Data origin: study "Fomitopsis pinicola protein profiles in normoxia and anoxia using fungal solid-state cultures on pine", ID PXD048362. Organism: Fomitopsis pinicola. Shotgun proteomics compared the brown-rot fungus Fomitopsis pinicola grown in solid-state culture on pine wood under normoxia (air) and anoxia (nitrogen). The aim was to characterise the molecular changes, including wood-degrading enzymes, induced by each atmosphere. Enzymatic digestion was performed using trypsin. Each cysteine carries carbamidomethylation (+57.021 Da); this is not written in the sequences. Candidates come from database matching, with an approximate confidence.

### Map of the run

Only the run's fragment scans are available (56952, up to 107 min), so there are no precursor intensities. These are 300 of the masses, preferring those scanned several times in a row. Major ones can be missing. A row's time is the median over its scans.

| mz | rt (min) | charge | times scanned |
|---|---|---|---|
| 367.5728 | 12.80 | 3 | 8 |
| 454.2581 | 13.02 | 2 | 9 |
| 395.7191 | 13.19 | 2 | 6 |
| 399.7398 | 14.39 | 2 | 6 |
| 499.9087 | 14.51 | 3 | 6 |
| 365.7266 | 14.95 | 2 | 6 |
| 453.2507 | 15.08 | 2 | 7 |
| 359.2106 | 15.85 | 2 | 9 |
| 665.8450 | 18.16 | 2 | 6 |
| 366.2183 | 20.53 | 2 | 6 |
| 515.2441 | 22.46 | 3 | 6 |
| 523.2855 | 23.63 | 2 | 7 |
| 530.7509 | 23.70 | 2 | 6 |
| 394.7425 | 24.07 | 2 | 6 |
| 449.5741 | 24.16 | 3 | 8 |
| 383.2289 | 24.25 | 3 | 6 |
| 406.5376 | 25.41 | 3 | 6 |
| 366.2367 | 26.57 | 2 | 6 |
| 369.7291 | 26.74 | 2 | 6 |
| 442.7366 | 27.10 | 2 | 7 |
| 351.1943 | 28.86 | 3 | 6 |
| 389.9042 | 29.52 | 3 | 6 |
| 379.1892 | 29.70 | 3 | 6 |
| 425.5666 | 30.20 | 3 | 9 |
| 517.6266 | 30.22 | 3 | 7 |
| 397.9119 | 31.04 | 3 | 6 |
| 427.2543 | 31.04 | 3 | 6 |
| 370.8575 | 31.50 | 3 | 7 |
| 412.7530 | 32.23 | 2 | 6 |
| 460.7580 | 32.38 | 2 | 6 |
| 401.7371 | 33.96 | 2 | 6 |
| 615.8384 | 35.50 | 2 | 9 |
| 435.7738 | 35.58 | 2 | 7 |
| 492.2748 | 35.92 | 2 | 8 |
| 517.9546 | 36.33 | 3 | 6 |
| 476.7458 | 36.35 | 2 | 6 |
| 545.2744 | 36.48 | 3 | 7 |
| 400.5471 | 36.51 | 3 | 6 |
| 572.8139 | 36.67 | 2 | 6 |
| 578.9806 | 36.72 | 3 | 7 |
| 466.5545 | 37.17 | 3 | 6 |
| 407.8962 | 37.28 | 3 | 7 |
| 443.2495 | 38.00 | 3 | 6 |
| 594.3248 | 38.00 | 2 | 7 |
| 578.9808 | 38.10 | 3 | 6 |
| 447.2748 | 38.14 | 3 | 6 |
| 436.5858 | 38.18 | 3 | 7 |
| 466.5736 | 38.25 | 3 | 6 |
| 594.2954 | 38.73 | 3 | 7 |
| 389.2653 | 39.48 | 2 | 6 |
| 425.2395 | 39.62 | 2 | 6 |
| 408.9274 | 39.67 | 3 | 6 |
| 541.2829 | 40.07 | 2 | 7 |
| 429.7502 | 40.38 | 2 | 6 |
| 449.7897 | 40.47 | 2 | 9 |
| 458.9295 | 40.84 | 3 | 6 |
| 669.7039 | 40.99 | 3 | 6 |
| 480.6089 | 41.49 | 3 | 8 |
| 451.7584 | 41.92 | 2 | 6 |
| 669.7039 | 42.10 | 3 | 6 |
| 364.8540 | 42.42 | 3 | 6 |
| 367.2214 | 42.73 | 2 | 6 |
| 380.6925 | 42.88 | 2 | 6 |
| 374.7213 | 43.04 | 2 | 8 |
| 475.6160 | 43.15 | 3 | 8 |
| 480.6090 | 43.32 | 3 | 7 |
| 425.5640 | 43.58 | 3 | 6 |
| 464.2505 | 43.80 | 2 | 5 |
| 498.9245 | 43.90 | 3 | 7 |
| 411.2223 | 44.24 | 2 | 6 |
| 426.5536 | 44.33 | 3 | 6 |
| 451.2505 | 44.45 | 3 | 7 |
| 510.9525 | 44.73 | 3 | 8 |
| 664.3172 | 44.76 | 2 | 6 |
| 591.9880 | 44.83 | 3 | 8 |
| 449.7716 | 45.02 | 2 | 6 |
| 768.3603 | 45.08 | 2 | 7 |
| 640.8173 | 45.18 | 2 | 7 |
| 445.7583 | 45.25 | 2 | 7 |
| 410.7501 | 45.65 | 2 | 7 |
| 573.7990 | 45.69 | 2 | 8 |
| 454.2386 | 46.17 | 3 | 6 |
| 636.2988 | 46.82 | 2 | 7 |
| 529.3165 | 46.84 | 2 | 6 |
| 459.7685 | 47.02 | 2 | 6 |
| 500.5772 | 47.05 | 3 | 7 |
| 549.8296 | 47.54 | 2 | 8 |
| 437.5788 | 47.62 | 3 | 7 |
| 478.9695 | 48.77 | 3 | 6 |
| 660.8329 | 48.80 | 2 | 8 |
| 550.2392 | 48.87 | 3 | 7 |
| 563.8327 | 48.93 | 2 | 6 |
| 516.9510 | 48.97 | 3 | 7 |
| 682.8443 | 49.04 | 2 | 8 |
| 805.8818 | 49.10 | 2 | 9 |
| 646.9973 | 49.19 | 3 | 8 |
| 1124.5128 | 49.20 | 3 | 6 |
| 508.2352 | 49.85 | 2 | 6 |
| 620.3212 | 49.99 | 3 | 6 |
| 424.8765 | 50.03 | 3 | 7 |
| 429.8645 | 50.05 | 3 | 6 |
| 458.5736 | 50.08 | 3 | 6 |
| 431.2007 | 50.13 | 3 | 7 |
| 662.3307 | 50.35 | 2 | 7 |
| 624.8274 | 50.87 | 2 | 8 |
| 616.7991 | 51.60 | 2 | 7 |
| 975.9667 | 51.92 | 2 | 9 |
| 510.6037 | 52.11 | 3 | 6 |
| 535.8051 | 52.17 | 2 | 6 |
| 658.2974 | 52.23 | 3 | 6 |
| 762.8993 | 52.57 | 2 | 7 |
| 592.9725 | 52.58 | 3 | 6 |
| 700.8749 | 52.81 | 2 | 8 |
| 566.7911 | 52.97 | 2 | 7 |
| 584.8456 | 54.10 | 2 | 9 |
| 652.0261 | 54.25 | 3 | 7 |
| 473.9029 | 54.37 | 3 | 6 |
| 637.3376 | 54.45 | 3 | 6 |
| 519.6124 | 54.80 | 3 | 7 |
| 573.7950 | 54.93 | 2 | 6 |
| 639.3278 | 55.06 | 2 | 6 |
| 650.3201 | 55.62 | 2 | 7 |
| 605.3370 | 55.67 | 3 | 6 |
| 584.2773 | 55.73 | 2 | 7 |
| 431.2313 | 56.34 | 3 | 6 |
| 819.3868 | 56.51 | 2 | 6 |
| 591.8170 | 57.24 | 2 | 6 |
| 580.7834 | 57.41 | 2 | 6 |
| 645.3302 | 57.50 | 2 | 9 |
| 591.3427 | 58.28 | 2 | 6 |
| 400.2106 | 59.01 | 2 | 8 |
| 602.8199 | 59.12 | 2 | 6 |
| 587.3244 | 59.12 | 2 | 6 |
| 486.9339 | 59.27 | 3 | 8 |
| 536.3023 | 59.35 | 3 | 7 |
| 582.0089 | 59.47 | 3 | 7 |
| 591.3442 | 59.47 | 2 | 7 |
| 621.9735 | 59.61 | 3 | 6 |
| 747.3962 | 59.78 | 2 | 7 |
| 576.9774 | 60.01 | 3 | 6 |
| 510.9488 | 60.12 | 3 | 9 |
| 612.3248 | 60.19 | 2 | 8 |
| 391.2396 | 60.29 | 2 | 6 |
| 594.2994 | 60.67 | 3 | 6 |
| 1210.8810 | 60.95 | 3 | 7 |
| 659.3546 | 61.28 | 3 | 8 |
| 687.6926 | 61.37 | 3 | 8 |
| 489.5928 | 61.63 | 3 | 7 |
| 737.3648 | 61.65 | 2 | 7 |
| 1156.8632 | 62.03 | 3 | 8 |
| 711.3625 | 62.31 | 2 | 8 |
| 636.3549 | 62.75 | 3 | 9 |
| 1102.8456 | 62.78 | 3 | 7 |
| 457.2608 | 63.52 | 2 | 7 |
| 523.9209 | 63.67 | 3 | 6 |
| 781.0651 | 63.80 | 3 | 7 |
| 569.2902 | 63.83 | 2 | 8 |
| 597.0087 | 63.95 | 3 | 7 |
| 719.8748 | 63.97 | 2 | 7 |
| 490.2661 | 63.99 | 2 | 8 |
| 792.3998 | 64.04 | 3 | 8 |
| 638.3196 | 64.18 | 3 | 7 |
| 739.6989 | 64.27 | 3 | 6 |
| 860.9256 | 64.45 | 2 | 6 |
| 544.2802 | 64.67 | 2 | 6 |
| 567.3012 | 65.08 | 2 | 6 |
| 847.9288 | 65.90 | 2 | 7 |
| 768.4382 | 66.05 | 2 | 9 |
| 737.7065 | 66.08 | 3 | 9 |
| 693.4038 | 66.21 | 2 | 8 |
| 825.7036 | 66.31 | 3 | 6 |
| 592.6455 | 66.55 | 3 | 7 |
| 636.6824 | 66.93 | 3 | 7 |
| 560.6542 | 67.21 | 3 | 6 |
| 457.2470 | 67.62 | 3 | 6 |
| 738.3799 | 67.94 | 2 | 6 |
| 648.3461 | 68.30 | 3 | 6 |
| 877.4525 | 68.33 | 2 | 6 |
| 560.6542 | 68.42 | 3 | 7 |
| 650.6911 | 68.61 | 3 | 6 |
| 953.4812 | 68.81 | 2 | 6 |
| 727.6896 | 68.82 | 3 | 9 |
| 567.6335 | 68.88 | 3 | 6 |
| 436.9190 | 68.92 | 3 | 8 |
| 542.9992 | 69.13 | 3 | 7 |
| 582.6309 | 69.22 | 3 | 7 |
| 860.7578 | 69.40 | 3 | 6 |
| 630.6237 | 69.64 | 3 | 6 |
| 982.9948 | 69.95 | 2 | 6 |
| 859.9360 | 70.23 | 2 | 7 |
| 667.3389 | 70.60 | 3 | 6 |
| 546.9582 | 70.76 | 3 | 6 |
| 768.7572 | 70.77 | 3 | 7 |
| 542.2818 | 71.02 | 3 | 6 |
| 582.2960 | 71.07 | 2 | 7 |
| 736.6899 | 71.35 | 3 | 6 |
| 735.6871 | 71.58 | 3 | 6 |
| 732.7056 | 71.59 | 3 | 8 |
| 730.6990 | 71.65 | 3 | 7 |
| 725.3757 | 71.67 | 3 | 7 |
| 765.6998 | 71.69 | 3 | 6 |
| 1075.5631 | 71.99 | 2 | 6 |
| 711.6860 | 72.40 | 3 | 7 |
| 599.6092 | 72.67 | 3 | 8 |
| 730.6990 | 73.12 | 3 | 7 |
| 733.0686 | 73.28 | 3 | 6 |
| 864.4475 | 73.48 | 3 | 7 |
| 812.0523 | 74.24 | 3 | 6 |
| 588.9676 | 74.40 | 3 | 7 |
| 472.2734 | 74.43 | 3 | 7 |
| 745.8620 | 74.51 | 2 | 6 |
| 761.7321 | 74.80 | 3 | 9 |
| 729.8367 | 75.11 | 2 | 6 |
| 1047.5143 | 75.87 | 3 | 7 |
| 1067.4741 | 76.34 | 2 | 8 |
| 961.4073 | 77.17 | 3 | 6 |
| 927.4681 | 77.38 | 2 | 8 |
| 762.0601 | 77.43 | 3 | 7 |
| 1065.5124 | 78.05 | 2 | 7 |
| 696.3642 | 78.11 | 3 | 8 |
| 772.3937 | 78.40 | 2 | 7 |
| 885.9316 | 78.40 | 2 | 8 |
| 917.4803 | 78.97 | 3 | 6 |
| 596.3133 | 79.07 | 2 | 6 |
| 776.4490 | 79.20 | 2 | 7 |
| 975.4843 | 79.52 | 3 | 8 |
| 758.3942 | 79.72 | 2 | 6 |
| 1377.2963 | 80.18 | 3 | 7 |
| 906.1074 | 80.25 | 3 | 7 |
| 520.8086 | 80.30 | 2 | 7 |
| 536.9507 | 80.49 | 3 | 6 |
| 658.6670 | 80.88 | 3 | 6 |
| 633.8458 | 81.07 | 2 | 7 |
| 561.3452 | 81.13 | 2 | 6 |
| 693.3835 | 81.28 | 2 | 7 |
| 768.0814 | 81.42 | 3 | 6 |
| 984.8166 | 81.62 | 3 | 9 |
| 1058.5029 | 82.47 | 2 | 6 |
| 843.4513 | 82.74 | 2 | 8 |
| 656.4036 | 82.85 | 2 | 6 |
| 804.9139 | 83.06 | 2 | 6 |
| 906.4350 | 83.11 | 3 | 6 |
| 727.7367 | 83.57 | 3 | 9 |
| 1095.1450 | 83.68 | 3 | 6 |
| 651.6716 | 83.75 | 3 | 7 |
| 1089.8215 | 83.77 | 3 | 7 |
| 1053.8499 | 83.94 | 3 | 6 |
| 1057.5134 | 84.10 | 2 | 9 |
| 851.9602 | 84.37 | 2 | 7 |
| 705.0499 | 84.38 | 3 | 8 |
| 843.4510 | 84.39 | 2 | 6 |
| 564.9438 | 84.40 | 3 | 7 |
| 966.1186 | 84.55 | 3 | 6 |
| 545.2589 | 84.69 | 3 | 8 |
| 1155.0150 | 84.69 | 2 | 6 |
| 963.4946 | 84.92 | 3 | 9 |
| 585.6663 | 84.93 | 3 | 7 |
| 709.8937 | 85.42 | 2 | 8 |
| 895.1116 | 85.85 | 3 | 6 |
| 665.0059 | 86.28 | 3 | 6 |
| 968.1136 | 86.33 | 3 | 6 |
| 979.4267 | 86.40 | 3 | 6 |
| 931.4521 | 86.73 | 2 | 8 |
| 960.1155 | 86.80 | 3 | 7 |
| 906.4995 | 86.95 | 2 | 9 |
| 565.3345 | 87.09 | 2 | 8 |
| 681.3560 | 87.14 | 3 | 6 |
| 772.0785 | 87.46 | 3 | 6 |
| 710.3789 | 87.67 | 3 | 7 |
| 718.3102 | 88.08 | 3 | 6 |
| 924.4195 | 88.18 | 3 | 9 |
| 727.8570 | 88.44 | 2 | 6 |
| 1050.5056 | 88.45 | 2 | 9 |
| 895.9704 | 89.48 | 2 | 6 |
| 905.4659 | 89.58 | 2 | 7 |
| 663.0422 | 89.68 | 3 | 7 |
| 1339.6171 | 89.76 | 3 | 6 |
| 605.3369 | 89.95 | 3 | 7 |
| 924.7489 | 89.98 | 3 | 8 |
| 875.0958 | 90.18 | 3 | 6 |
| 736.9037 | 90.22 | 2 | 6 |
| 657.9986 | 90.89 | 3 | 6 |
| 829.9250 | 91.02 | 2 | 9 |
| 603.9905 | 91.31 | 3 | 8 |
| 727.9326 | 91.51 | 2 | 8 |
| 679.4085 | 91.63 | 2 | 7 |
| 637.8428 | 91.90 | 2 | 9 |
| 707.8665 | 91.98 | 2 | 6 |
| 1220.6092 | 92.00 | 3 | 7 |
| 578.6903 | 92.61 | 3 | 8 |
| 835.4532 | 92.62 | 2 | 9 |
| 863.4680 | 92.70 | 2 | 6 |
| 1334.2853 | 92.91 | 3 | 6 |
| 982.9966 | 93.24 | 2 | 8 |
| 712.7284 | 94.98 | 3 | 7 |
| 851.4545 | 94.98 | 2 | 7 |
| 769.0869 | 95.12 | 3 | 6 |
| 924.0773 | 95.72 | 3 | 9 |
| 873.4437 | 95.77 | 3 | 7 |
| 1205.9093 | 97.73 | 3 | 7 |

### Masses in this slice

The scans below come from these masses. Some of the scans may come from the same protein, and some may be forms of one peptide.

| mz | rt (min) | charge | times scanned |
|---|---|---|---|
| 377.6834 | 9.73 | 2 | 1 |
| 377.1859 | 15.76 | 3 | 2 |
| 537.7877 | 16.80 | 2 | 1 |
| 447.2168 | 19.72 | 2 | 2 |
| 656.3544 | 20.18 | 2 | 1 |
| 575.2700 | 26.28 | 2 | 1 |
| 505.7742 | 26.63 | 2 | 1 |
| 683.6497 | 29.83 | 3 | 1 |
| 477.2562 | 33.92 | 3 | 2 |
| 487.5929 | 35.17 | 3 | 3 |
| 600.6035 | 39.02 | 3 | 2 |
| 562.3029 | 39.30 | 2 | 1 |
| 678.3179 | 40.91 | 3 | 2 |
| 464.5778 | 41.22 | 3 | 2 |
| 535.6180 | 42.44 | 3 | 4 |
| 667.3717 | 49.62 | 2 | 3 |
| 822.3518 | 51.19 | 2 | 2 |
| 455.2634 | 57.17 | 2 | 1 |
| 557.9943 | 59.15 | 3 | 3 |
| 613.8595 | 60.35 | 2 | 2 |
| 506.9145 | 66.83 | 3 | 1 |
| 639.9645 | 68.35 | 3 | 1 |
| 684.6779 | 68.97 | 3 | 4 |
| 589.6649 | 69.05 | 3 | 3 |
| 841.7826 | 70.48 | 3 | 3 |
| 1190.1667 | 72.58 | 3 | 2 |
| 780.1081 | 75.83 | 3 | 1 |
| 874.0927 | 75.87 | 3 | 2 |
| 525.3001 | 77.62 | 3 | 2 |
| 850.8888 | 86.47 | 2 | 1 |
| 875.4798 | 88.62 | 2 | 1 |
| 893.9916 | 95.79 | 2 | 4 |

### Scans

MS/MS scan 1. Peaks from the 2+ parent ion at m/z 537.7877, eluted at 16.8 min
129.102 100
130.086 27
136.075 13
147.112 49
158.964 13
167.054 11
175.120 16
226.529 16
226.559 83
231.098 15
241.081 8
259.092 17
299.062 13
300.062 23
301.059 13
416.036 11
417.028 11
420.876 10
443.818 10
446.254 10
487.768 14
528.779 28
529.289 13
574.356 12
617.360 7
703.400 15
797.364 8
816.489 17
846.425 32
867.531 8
First choice: EELEKDAIK (very high, 99%)
Source protein: arginine--tRNA ligase (FOMPIDRAFT_1119011, S8FVF7, Fomitopsis schrenkii)
Marked peaks: 147.112 y1, 446.254 y4, 574.356 y5, 703.400 y6, 816.489 y7, 259.092 b2, 129.102 y1-H2O, 130.086 y1-NH3, 241.081 b2-H2O, 797.364 b7-H2O, 231.098 a2, 528.779 precursor-H2O++

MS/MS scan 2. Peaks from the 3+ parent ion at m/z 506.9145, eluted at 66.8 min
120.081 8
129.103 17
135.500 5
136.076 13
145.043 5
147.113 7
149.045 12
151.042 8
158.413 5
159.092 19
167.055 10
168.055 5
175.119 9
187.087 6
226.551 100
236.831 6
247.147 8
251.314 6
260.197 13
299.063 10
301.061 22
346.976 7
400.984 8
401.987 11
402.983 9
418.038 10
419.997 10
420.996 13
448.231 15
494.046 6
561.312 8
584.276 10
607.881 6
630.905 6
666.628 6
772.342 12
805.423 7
First choice: DRPSQMGWLWSR (high, 90%)
Source protein: L-type lectin-like domain-containing protein (FOMPIDRAFT_1023801, S8E5T3, Fomitopsis schrenkii)
Marked peaks: 175.119 y1, 448.231 y3, 561.312 y4, 584.276 b5, 772.342 b7, 159.092 imm. W

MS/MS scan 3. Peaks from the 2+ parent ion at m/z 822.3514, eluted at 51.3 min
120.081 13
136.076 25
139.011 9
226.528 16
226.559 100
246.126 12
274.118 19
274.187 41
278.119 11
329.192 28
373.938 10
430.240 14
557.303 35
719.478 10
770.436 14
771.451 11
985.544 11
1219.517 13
First choice: GGYFECCNVPADVR (high, 90%)
Source protein: Aminotransferase class I/classII large domain-containing protein (FOMPIDRAFT_1056176, S8DI93, Fomitopsis schrenkii)
Marked peaks: 274.187 y2, 557.303 y5, 1219.517 y10, 278.119 b3, 120.081 imm. F, 136.076 imm. Y

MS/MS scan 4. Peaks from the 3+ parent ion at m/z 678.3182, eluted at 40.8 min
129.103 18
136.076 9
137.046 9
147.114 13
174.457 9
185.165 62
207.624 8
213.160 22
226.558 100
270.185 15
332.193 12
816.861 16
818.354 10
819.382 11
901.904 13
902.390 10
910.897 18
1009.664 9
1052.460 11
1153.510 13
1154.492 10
First choice: IVGMLGDGHTAYDQAGDGQK (high, 90%)
Source protein: L-type lectin-like domain-containing protein (FOMPIDRAFT_1023801, S8E5T3, Fomitopsis schrenkii)
Marked peaks: 147.114 y1, 332.193 y3, 818.354 y8, 1052.460 y10, 1153.510 y11, 816.861 y16++, 910.897 y18++, 213.160 b2, 270.185 b3, 129.103 y1-H2O, 901.904 y18-H2O++, 902.390 y18-NH3++, 185.165 a2, 136.076 imm. Y

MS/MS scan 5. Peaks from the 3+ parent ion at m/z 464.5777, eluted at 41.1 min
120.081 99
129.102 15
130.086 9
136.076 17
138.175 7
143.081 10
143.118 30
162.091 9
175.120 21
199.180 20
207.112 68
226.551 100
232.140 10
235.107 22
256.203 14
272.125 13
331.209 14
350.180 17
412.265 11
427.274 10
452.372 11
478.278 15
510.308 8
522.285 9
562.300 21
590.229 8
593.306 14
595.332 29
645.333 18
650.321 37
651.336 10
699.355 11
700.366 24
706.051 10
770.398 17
First choice: RPVGQGFGDFVGR (very high, 99%)
Source protein: L-type lectin-like domain-containing protein (FOMPIDRAFT_1023801, S8E5T3, Fomitopsis schrenkii)
Marked peaks: 175.120 y1, 232.140 y2, 331.209 y3, 478.278 y4, 593.306 y5, 650.321 y6, 595.332 b6, 120.081 imm. F

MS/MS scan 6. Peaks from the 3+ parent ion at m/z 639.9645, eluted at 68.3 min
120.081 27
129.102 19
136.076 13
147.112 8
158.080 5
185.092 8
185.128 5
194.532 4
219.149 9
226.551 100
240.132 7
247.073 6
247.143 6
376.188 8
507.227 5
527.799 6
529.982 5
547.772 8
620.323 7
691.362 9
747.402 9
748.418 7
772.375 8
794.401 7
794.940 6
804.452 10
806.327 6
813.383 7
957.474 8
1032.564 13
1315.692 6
First choice: QTGQFFDHYIDSFGQK (high, 90%)
Source protein: Protein kinase domain-containing protein (FOMPIDRAFT_1112907, S8EIJ1, Fomitopsis schrenkii)
Marked peaks: 147.112 y1, 240.132 y4++, 794.401 y7, 957.474 y8, 547.772 y9++, 129.102 y1-H2O, 120.081 imm. F, 136.076 imm. Y

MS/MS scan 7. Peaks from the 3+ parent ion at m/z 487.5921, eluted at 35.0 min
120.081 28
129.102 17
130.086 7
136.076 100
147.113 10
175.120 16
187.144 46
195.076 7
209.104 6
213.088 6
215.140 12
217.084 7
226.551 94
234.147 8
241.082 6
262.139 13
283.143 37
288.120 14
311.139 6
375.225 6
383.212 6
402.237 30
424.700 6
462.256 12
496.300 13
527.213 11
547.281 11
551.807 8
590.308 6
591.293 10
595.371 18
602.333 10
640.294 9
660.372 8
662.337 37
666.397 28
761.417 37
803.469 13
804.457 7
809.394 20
First choice: QETDAIHAVLAHR (very high, 99%)
Source protein: Aminotransferase class I/classII large domain-containing protein (FOMPIDRAFT_1056176, S8DI93, Fomitopsis schrenkii)
Marked peaks: 175.120 y1, 383.212 y3, 496.300 y4, 595.371 y5, 666.397 y6, 803.469 y7, 402.237 y7++, 551.807 y10++, 602.333 y11++, 241.082 b2-NH3, 527.213 b5-H2O, 640.294 b6-H2O, 424.700 b8-H2O++, 288.120 int TDA

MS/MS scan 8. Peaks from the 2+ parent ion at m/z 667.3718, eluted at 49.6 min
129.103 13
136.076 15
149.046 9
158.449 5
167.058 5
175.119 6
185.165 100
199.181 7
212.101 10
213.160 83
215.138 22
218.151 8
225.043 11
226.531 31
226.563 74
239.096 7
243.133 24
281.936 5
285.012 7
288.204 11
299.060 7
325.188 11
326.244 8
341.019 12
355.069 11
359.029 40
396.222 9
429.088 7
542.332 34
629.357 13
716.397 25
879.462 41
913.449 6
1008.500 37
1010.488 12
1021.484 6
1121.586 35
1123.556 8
First choice: VIIEYSSPNIAK (very high, 99%)
Source protein: arginine--tRNA ligase (FOMPIDRAFT_1119011, S8FVF7, Fomitopsis schrenkii)
Marked peaks: 218.151 y2, 542.332 y5, 629.357 y6, 716.397 y7, 879.462 y8, 1008.500 y9, 1121.586 y10, 213.160 b2, 326.244 b3, 129.103 y1-H2O, 185.165 a2, 212.101 int PN, 215.138 int IE-CO, 243.133 int IE, 325.188 int PNI, 136.076 imm. Y

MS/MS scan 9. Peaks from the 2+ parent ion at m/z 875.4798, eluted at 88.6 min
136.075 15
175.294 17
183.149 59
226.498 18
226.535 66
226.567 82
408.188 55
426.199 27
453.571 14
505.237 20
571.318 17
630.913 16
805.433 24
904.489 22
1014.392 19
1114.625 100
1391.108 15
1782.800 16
First choice: [Gln->pyro-Glu]-QLNSPIPLVSFHSISK (high, 90%)
Source protein: Aminotransferase class I/classII large domain-containing protein (FOMPIDRAFT_1056176, S8DI93, Fomitopsis schrenkii)
Marked peaks: 571.318 y5, 904.489 y8, 1114.625 y10, 426.199 b4, 408.188 b4-H2O, 505.237 b5-H2O

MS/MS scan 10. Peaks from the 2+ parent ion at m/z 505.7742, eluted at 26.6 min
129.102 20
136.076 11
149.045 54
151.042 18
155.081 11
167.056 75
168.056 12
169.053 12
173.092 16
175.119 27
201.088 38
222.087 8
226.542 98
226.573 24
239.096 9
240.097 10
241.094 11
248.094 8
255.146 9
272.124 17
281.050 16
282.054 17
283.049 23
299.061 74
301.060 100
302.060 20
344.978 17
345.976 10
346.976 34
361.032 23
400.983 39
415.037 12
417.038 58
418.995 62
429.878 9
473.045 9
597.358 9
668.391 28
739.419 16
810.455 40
First choice: AEAAAFFKR (very high, 99%)
Source protein: arginine--tRNA ligase (FOMPIDRAFT_1119011, S8FVF7, Fomitopsis schrenkii)
Marked peaks: 175.119 y1, 597.358 y4, 668.391 y5, 739.419 y6, 810.455 y7, 201.088 b2, 272.124 b3, 173.092 a2

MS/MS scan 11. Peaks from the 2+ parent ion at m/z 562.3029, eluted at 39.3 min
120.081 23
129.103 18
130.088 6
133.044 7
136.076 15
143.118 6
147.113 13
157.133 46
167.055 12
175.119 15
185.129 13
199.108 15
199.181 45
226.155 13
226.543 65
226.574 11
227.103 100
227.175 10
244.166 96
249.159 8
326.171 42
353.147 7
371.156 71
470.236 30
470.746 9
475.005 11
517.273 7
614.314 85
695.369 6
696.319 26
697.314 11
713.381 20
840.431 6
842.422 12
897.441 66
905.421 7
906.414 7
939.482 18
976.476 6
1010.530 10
First choice: ALPEVPGTDPK (very high, 99%)
Source protein: arginine--tRNA ligase (FOMPIDRAFT_1119011, S8FVF7, Fomitopsis schrenkii)
Marked peaks: 147.113 y1, 244.166 y2, 614.314 y6, 713.381 y7, 842.422 y8, 939.482 y9, 470.236 y9++, 185.129 b2, 129.103 y1-H2O, 130.088 y1-NH3, 226.155 y2-H2O, 695.369 y7-H2O, 157.133 a2, 326.171 int PEV, 371.156 int PGTD

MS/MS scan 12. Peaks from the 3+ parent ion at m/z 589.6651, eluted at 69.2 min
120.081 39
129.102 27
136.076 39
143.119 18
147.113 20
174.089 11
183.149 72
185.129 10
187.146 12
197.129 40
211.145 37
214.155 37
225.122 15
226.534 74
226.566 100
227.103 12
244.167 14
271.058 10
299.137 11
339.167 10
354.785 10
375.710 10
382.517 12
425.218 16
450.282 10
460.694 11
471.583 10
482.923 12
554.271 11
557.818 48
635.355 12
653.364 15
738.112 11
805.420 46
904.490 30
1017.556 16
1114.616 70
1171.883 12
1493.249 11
First choice: QLNSPIPLVSFHSISK (high, 90%)
Source protein: Aminotransferase class I/classII large domain-containing protein (FOMPIDRAFT_1056176, S8DI93, Fomitopsis schrenkii)
Marked peaks: 147.113 y1, 805.420 y7, 904.490 y8, 1114.616 y10, 557.818 y10++, 653.364 b6, 129.102 y1-H2O, 225.122 b2-NH3, 339.167 b3-NH3, 425.218 b4-H2O, 635.355 b6-H2O, 214.155 a2, 299.137 int NSP, 120.081 imm. F

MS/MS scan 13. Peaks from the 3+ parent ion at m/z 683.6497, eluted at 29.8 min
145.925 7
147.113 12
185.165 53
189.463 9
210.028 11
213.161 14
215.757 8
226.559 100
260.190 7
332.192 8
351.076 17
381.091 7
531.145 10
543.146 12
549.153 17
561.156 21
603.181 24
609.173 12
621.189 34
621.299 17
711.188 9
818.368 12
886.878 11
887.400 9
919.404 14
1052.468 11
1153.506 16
Against scan 4, the neutral mass is about 15.99 Da heavier. Shared peaks include that scan's b2, y1, y3, y8, y10 and y11.
First choice: IVGM[Oxidation]LGDGHTAYDQAGDGQK (high, 90%)
Source protein: L-type lectin-like domain-containing protein (FOMPIDRAFT_1023801, S8E5T3, Fomitopsis schrenkii)
Marked peaks: 147.113 y1, 332.192 y3, 818.368 y8, 1052.468 y10, 1153.506 y11, 213.161 b2, 185.165 a2

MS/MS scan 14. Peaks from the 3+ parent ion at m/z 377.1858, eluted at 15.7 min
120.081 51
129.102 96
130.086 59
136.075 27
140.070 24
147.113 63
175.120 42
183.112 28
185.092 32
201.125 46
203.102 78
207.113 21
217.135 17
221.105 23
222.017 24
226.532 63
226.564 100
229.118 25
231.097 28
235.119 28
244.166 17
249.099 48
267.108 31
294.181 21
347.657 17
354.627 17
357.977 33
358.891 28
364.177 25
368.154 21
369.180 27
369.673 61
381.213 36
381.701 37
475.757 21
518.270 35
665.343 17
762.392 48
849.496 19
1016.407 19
First choice: TEHPFHSFK (very high, 99%)
Source protein: Aminotransferase class I/classII large domain-containing protein (FOMPIDRAFT_1056176, S8DI93, Fomitopsis schrenkii)
Marked peaks: 147.113 y1, 294.181 y2, 381.213 y3, 518.270 y4, 665.343 y5, 762.392 y6, 381.701 y6++, 231.097 b2, 368.154 b3, 129.102 y1-H2O, 130.086 y1-NH3, 203.102 a2, 120.081 imm. F

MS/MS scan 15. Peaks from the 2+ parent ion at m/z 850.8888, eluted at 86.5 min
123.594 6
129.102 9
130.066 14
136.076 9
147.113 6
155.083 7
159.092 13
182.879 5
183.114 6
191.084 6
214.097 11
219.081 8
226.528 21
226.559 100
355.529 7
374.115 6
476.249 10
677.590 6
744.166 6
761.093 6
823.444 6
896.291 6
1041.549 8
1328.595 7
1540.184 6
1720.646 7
First choice: WWDFGADAYINTNK (high, 90%)
Source protein: L-type lectin-like domain-containing protein (FOMPIDRAFT_1023801, S8E5T3, Fomitopsis schrenkii)
Marked peaks: 147.113 y1, 476.249 y4, 823.444 y7, 1328.595 y12, 129.102 y1-H2O, 136.076 imm. Y, 159.092 imm. W

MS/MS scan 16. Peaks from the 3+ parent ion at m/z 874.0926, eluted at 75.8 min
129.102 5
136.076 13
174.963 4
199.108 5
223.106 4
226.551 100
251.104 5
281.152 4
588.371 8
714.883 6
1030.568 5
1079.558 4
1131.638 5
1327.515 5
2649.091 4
First choice: NEDKYANVEEPEATAEEIALSGIK (low, 60%)
Source protein: arginine--tRNA ligase (FOMPIDRAFT_1119011, S8FVF7, Fomitopsis schrenkii), if the peptide is right
Marked peaks: 588.371 y6, 1030.568 y10, 1131.638 y11, 714.883 y14++, 129.102 y1-H2O, 136.076 imm. Y

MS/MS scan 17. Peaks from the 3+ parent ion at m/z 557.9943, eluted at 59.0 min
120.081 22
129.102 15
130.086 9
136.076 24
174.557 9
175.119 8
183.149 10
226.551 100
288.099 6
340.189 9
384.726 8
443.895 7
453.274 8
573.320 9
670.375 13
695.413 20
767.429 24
First choice: KNPELLPLPPPSEIK (high, 90%)
Source protein: arginine--tRNA ligase (FOMPIDRAFT_1119011, S8FVF7, Fomitopsis schrenkii)
Marked peaks: 573.320 y5, 670.375 y6, 767.429 y7, 695.413 b6, 453.274 b8++, 129.102 y1-H2O, 130.086 y1-NH3

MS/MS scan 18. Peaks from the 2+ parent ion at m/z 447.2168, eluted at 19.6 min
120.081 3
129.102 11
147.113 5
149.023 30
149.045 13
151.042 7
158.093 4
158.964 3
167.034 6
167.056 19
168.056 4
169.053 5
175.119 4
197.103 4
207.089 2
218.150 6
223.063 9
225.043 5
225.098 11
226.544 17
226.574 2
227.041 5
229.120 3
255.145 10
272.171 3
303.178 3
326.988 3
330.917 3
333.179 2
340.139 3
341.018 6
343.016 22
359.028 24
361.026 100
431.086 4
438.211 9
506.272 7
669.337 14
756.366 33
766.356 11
First choice: HSYSFPR (very high, 99%)
Source protein: L-type lectin-like domain-containing protein (FOMPIDRAFT_1023801, S8E5T3, Fomitopsis schrenkii)
Marked peaks: 175.119 y1, 272.171 y2, 506.272 y4, 669.337 y5, 756.366 y6, 225.098 b2, 158.093 y1-NH3, 255.145 y2-NH3, 207.089 b2-H2O, 197.103 a2, 438.211 precursor-H2O++, 120.081 imm. F

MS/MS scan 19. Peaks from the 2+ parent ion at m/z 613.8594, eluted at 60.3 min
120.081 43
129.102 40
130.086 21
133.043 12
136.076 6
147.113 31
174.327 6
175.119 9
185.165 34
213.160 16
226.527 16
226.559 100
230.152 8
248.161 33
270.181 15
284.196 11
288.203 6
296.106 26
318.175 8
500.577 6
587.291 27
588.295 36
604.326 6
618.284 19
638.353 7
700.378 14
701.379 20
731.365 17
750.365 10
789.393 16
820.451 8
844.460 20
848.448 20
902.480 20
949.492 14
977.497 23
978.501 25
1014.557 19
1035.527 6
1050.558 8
First choice: VIGILLGQDNGK (very high, 99%)
Source protein: MPN domain-containing protein (FOMPIDRAFT_1019454, S8DW98, Fomitopsis schrenkii)
Marked peaks: 147.113 y1, 318.175 y3, 618.284 y6, 731.365 y7, 844.460 y8, 1014.557 y10, 213.160 b2, 270.181 b3, 129.102 y1-H2O, 130.086 y1-NH3, 185.165 a2, 284.196 int IGI

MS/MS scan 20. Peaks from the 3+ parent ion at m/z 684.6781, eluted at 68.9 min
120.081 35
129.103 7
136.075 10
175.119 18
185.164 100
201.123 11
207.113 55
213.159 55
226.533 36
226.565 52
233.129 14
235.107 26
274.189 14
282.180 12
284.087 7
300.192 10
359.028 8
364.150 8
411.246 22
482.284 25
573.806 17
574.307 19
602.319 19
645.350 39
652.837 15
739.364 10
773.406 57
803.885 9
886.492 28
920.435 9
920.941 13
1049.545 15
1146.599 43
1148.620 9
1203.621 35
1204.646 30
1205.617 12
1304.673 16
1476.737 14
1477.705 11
First choice: VLSFEGDTGPYLQYAHVR (very high, 99%)
Source protein: arginine--tRNA ligase (FOMPIDRAFT_1119011, S8FVF7, Fomitopsis schrenkii)
Marked peaks: 175.119 y1, 274.189 y2, 411.246 y3, 482.284 y4, 645.350 y5, 773.406 y6, 886.492 y7, 1049.545 y8, 1146.599 y9, 573.806 y9++, 1203.621 y10, 602.319 y10++, 1304.673 y11, 652.837 y11++, 1476.737 y13, 920.435 y16++, 213.159 b2, 300.192 b3, 233.129 y4-NH3++, 282.180 b3-H2O, 185.164 a2, 201.123 int LS, 207.113 int SF-CO, 235.107 int SF, 364.150 int SFE, 120.081 imm. F, 136.075 imm. Y, 574.307 y9++ 13C, 920.941 y16++ 13C

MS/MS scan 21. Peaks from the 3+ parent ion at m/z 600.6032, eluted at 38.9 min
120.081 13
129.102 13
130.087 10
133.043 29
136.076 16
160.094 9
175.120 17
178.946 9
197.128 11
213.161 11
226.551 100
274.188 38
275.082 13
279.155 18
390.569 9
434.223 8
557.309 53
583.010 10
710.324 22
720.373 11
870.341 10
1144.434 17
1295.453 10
First choice: RGGYFECCNVPADVR (high, 90%)
Source protein: Aminotransferase class I/classII large domain-containing protein (FOMPIDRAFT_1056176, S8DI93, Fomitopsis schrenkii)
Marked peaks: 175.120 y1, 274.188 y2, 557.309 y5, 279.155 y5++, 710.324 b6, 870.341 b7, 1144.434 b9, 197.128 int VP, 275.082 int CN, 120.081 imm. F, 133.043 imm. C(cam), 136.076 imm. Y

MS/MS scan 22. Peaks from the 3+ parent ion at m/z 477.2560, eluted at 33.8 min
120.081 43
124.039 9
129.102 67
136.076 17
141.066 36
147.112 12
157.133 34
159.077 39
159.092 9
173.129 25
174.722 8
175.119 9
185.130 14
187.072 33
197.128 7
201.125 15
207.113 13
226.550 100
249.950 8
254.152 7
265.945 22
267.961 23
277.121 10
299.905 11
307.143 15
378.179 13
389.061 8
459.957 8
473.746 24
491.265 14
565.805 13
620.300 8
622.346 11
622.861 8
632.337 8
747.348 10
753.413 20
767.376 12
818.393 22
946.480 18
First choice: GELAIKADELNEK (very high, 99%)
Source protein: Aminotransferase class I/classII large domain-containing protein (FOMPIDRAFT_1056176, S8DI93, Fomitopsis schrenkii)
Marked peaks: 147.112 y1, 747.348 y6, 818.393 y7, 946.480 y8, 473.746 y8++, 565.805 y10++, 622.346 y11++, 187.072 b2, 129.102 y1-H2O, 159.077 a2

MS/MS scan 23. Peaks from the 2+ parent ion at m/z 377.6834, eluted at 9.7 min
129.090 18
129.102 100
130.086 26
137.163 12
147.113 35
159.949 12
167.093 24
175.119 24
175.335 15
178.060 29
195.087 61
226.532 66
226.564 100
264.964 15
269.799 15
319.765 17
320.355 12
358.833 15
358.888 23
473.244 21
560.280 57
First choice: GHSGSGPR (high, 90%)
Source protein: Zn(2)-C6 fungal-type domain-containing protein (FOMPIDRAFT_132799, S8EK35, Fomitopsis schrenkii)
Marked peaks: 175.119 y1, 473.244 y5, 560.280 y6, 195.087 b2, 167.093 a2

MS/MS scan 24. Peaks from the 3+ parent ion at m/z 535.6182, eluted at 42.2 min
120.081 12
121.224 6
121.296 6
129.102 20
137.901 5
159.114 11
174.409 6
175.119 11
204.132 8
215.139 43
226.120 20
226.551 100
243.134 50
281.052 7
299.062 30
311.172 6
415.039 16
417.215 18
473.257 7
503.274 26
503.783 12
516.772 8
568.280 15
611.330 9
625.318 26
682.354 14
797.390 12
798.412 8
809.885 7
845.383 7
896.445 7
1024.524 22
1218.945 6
First choice: LELPQGAVDAAHQAGK (very high, 99%)
Source protein: Aminotransferase class I/classII large domain-containing protein (FOMPIDRAFT_1056176, S8DI93, Fomitopsis schrenkii)
Marked peaks: 204.132 y2, 611.330 y6, 682.354 y7, 797.390 y8, 896.445 y9, 1024.524 y11, 625.318 y13++, 417.215 y13+++, 243.134 b2, 129.102 y1-H2O, 568.280 y12-NH3++, 215.139 a2

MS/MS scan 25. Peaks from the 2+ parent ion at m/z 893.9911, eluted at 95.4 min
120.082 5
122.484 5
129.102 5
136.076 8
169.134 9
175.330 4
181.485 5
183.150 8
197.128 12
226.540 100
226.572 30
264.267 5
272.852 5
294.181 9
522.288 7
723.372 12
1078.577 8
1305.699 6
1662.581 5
First choice: VPLTAQNWIIEVEFK (high, 90%)
Source protein: L-type lectin-like domain-containing protein (FOMPIDRAFT_1023801, S8E5T3, Fomitopsis schrenkii)
Marked peaks: 294.181 y2, 522.288 y4, 1305.699 y10, 197.128 b2, 129.102 y1-H2O, 169.134 a2, 120.082 imm. F

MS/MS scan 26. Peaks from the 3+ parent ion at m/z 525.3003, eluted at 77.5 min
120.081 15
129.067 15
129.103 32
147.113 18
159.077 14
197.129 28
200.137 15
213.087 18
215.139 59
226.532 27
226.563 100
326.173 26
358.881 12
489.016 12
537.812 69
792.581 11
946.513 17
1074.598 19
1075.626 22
First choice: none found

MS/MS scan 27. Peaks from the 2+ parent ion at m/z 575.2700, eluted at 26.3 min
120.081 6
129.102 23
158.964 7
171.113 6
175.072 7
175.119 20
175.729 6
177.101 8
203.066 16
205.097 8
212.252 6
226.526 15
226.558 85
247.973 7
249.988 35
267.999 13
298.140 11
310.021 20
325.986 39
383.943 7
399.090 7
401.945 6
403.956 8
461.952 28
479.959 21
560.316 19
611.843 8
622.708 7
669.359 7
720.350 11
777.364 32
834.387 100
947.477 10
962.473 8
First choice: DSLGGCSANLR (very high, 99%)
Source protein: L-type lectin-like domain-containing protein (FOMPIDRAFT_1023801, S8E5T3, Fomitopsis schrenkii)
Marked peaks: 175.119 y1, 560.316 y5, 720.350 y6, 777.364 y7, 834.387 y8, 947.477 y9, 203.066 b2, 298.140 b3-H2O, 175.072 a2

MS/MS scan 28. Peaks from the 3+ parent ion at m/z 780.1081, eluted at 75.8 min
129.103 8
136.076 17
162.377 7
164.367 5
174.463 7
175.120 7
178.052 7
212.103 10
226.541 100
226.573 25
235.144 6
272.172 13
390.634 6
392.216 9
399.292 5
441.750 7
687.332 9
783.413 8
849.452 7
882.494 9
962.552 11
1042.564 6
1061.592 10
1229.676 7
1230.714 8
First choice: M[Oxidation]RPLTPAVLNPAVLNVQYAVR (high, 90%)
Source protein: Aminotransferase class I/classII large domain-containing protein (FOMPIDRAFT_1056176, S8DI93, Fomitopsis schrenkii)
Marked peaks: 175.120 y1, 849.452 y7, 962.552 y8, 1061.592 y9, 1229.676 y11, 783.413 b7, 392.216 b7++, 882.494 b8, 441.750 b8++, 136.076 imm. Y

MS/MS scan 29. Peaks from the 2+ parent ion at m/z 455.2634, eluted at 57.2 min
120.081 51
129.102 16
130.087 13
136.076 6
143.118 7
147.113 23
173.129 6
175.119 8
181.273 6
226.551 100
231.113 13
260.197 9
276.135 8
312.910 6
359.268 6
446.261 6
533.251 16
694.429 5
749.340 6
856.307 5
First choice: QFFQVLK (high, 95%)
Source protein: arginine--tRNA ligase (FOMPIDRAFT_1119011, S8FVF7, Fomitopsis schrenkii)
Marked peaks: 147.113 y1, 260.197 y2, 359.268 y3, 276.135 b2, 129.102 y1-H2O, 130.087 y1-NH3, 533.251 b4-H2O, 446.261 precursor-H2O++, 120.081 imm. F

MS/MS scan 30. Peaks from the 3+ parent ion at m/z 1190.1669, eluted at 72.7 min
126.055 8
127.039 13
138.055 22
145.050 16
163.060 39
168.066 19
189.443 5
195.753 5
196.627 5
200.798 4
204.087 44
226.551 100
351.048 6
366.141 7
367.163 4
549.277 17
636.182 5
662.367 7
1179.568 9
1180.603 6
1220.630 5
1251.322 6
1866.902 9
First choice: no reliable match

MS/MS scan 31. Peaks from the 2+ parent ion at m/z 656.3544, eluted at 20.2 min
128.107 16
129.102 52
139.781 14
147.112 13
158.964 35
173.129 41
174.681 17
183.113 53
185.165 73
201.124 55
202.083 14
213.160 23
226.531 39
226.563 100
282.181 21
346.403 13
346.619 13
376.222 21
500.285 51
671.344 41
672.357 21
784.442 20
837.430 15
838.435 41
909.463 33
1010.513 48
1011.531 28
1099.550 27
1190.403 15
First choice: VINSNIGNPQQK (very high, 99%)
Source protein: Aminotransferase class I/classII large domain-containing protein (FOMPIDRAFT_1056176, S8DI93, Fomitopsis schrenkii)
Marked peaks: 147.112 y1, 500.285 y4, 671.344 y6, 784.442 y7, 1099.550 y10, 213.160 b2, 909.463 b9, 129.102 y1-H2O, 185.165 a2

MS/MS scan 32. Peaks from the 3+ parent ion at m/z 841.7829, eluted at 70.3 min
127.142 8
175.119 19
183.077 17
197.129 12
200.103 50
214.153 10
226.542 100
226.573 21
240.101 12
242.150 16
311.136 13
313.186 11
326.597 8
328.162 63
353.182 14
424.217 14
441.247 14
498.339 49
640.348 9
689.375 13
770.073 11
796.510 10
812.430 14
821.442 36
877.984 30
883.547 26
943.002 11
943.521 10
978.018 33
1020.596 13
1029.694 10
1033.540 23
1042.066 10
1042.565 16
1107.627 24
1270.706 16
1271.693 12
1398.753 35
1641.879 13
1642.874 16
First choice: AQQLQAEIGSVGAYSHSQGIPLIR (very high, 99%)
Source protein: Aminotransferase class I/classII large domain-containing protein (FOMPIDRAFT_1056176, S8DI93, Fomitopsis schrenkii)
Marked peaks: 175.119 y1, 498.339 y4, 796.510 y7, 883.547 y8, 1020.596 y9, 1107.627 y10, 1270.706 y11, 1398.753 y13, 1641.879 y16, 821.442 y16++, 877.984 y17++, 978.018 y19++, 1042.066 y20++, 200.103 b2, 328.162 b3, 441.247 b4, 640.348 b6, 812.430 y16-H2O++, 1033.540 y20-NH3++, 183.077 b2-NH3, 311.136 b3-NH3, 424.217 b4-NH3, 242.150 int QL, 313.186 int LQA, 1042.565 y20++ 13C, 1642.874 y16 13C

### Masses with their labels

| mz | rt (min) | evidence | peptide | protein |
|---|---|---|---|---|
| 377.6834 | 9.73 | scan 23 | GHSGSGPR | Zn(2)-C6 fungal-type domain-containing protein (S8EK35) |
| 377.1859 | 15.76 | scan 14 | TEHPFHSFK | Aminotransferase class I/classII large domain-containing protein (S8DI93) |
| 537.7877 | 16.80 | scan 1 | EELEKDAIK | arginine--tRNA ligase (S8FVF7) |
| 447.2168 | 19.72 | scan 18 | HSYSFPR | L-type lectin-like domain-containing protein (S8E5T3) |
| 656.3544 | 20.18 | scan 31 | VINSNIGNPQQK | Aminotransferase class I/classII large domain-containing protein (S8DI93) |
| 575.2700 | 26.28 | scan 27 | DSLGGCSANLR | L-type lectin-like domain-containing protein (S8E5T3) |
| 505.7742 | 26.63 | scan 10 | AEAAAFFKR | arginine--tRNA ligase (S8FVF7) |
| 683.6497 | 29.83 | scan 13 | IVGM[Oxidation]LGDGHTAYDQAGDGQK | L-type lectin-like domain-containing protein (S8E5T3) |
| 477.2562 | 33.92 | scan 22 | GELAIKADELNEK | Aminotransferase class I/classII large domain-containing protein (S8DI93) |
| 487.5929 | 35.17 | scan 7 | QETDAIHAVLAHR | Aminotransferase class I/classII large domain-containing protein (S8DI93) |
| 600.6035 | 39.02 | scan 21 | RGGYFECCNVPADVR | Aminotransferase class I/classII large domain-containing protein (S8DI93) |
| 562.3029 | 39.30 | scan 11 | ALPEVPGTDPK | arginine--tRNA ligase (S8FVF7) |
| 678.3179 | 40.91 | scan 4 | IVGMLGDGHTAYDQAGDGQK | L-type lectin-like domain-containing protein (S8E5T3) |
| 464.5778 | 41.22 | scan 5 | RPVGQGFGDFVGR | L-type lectin-like domain-containing protein (S8E5T3) |
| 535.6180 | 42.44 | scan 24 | LELPQGAVDAAHQAGK | Aminotransferase class I/classII large domain-containing protein (S8DI93) |
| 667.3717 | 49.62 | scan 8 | VIIEYSSPNIAK | arginine--tRNA ligase (S8FVF7) |
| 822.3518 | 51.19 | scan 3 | GGYFECCNVPADVR | Aminotransferase class I/classII large domain-containing protein (S8DI93) |
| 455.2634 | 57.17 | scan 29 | QFFQVLK | arginine--tRNA ligase (S8FVF7) |
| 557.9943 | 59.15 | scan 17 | KNPELLPLPPPSEIK | arginine--tRNA ligase (S8FVF7) |
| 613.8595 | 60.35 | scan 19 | VIGILLGQDNGK | MPN domain-containing protein (S8DW98) |
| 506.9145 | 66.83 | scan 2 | DRPSQMGWLWSR | L-type lectin-like domain-containing protein (S8E5T3) |
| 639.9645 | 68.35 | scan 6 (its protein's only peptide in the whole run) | QTGQFFDHYIDSFGQK | Protein kinase domain-containing protein (S8EIJ1) (rests on one peptide) |
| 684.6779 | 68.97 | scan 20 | VLSFEGDTGPYLQYAHVR | arginine--tRNA ligase (S8FVF7) |
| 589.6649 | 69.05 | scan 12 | QLNSPIPLVSFHSISK | Aminotransferase class I/classII large domain-containing protein (S8DI93) |
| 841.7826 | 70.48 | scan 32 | AQQLQAEIGSVGAYSHSQGIPLIR | Aminotransferase class I/classII large domain-containing protein (S8DI93) |
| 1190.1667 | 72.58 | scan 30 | unlabelled | - |
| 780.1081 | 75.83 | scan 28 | M[Oxidation]RPLTPAVLNPAVLNVQYAVR | Aminotransferase class I/classII large domain-containing protein (S8DI93) |
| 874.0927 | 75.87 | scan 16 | NEDKYANVEEPEATAEEIALSGIK (uncertain) | arginine--tRNA ligase (S8FVF7), if the peptide is right |
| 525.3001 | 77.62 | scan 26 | unlabelled | - |
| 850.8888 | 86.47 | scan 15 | WWDFGADAYINTNK | L-type lectin-like domain-containing protein (S8E5T3) |
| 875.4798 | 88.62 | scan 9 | [Gln->pyro-Glu]-QLNSPIPLVSFHSISK | Aminotransferase class I/classII large domain-containing protein (S8DI93) |
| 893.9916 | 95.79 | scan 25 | VPLTAQNWIIEVEFK | L-type lectin-like domain-containing protein (S8E5T3) |

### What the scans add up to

- Scans 1, 8, 10, 11, 17, 20 and 29: 7 peptides of arginine--tRNA ligase (FOMPIDRAFT_1119011, S8FVF7, Fomitopsis schrenkii). These scans cover residues 25-35, 156-167, 221-229, 250-258, 383-389, 480-497 and 504-518 of its 611 residues. Scan 16 may belong here too.
- Scans 2, 4, 5, 13, 15, 18, 25 and 27: 7 peptides of L-type lectin-like domain-containing protein (FOMPIDRAFT_1023801, S8E5T3, Fomitopsis schrenkii). These scans cover residues 54-67, 74-100, 149-186 and 307-319 of its 335 residues.
- Scans 3, 7, 9, 12, 14, 21, 22, 24, 28, 31 and 32: 10 peptides of Aminotransferase class I/classII large domain-containing protein (FOMPIDRAFT_1056176, S8DI93, Fomitopsis schrenkii). These scans cover residues 1-34, 49-60, 98-121, 270-278, 283-298, 307-321, 361-373 and 402-417 of its 482 residues.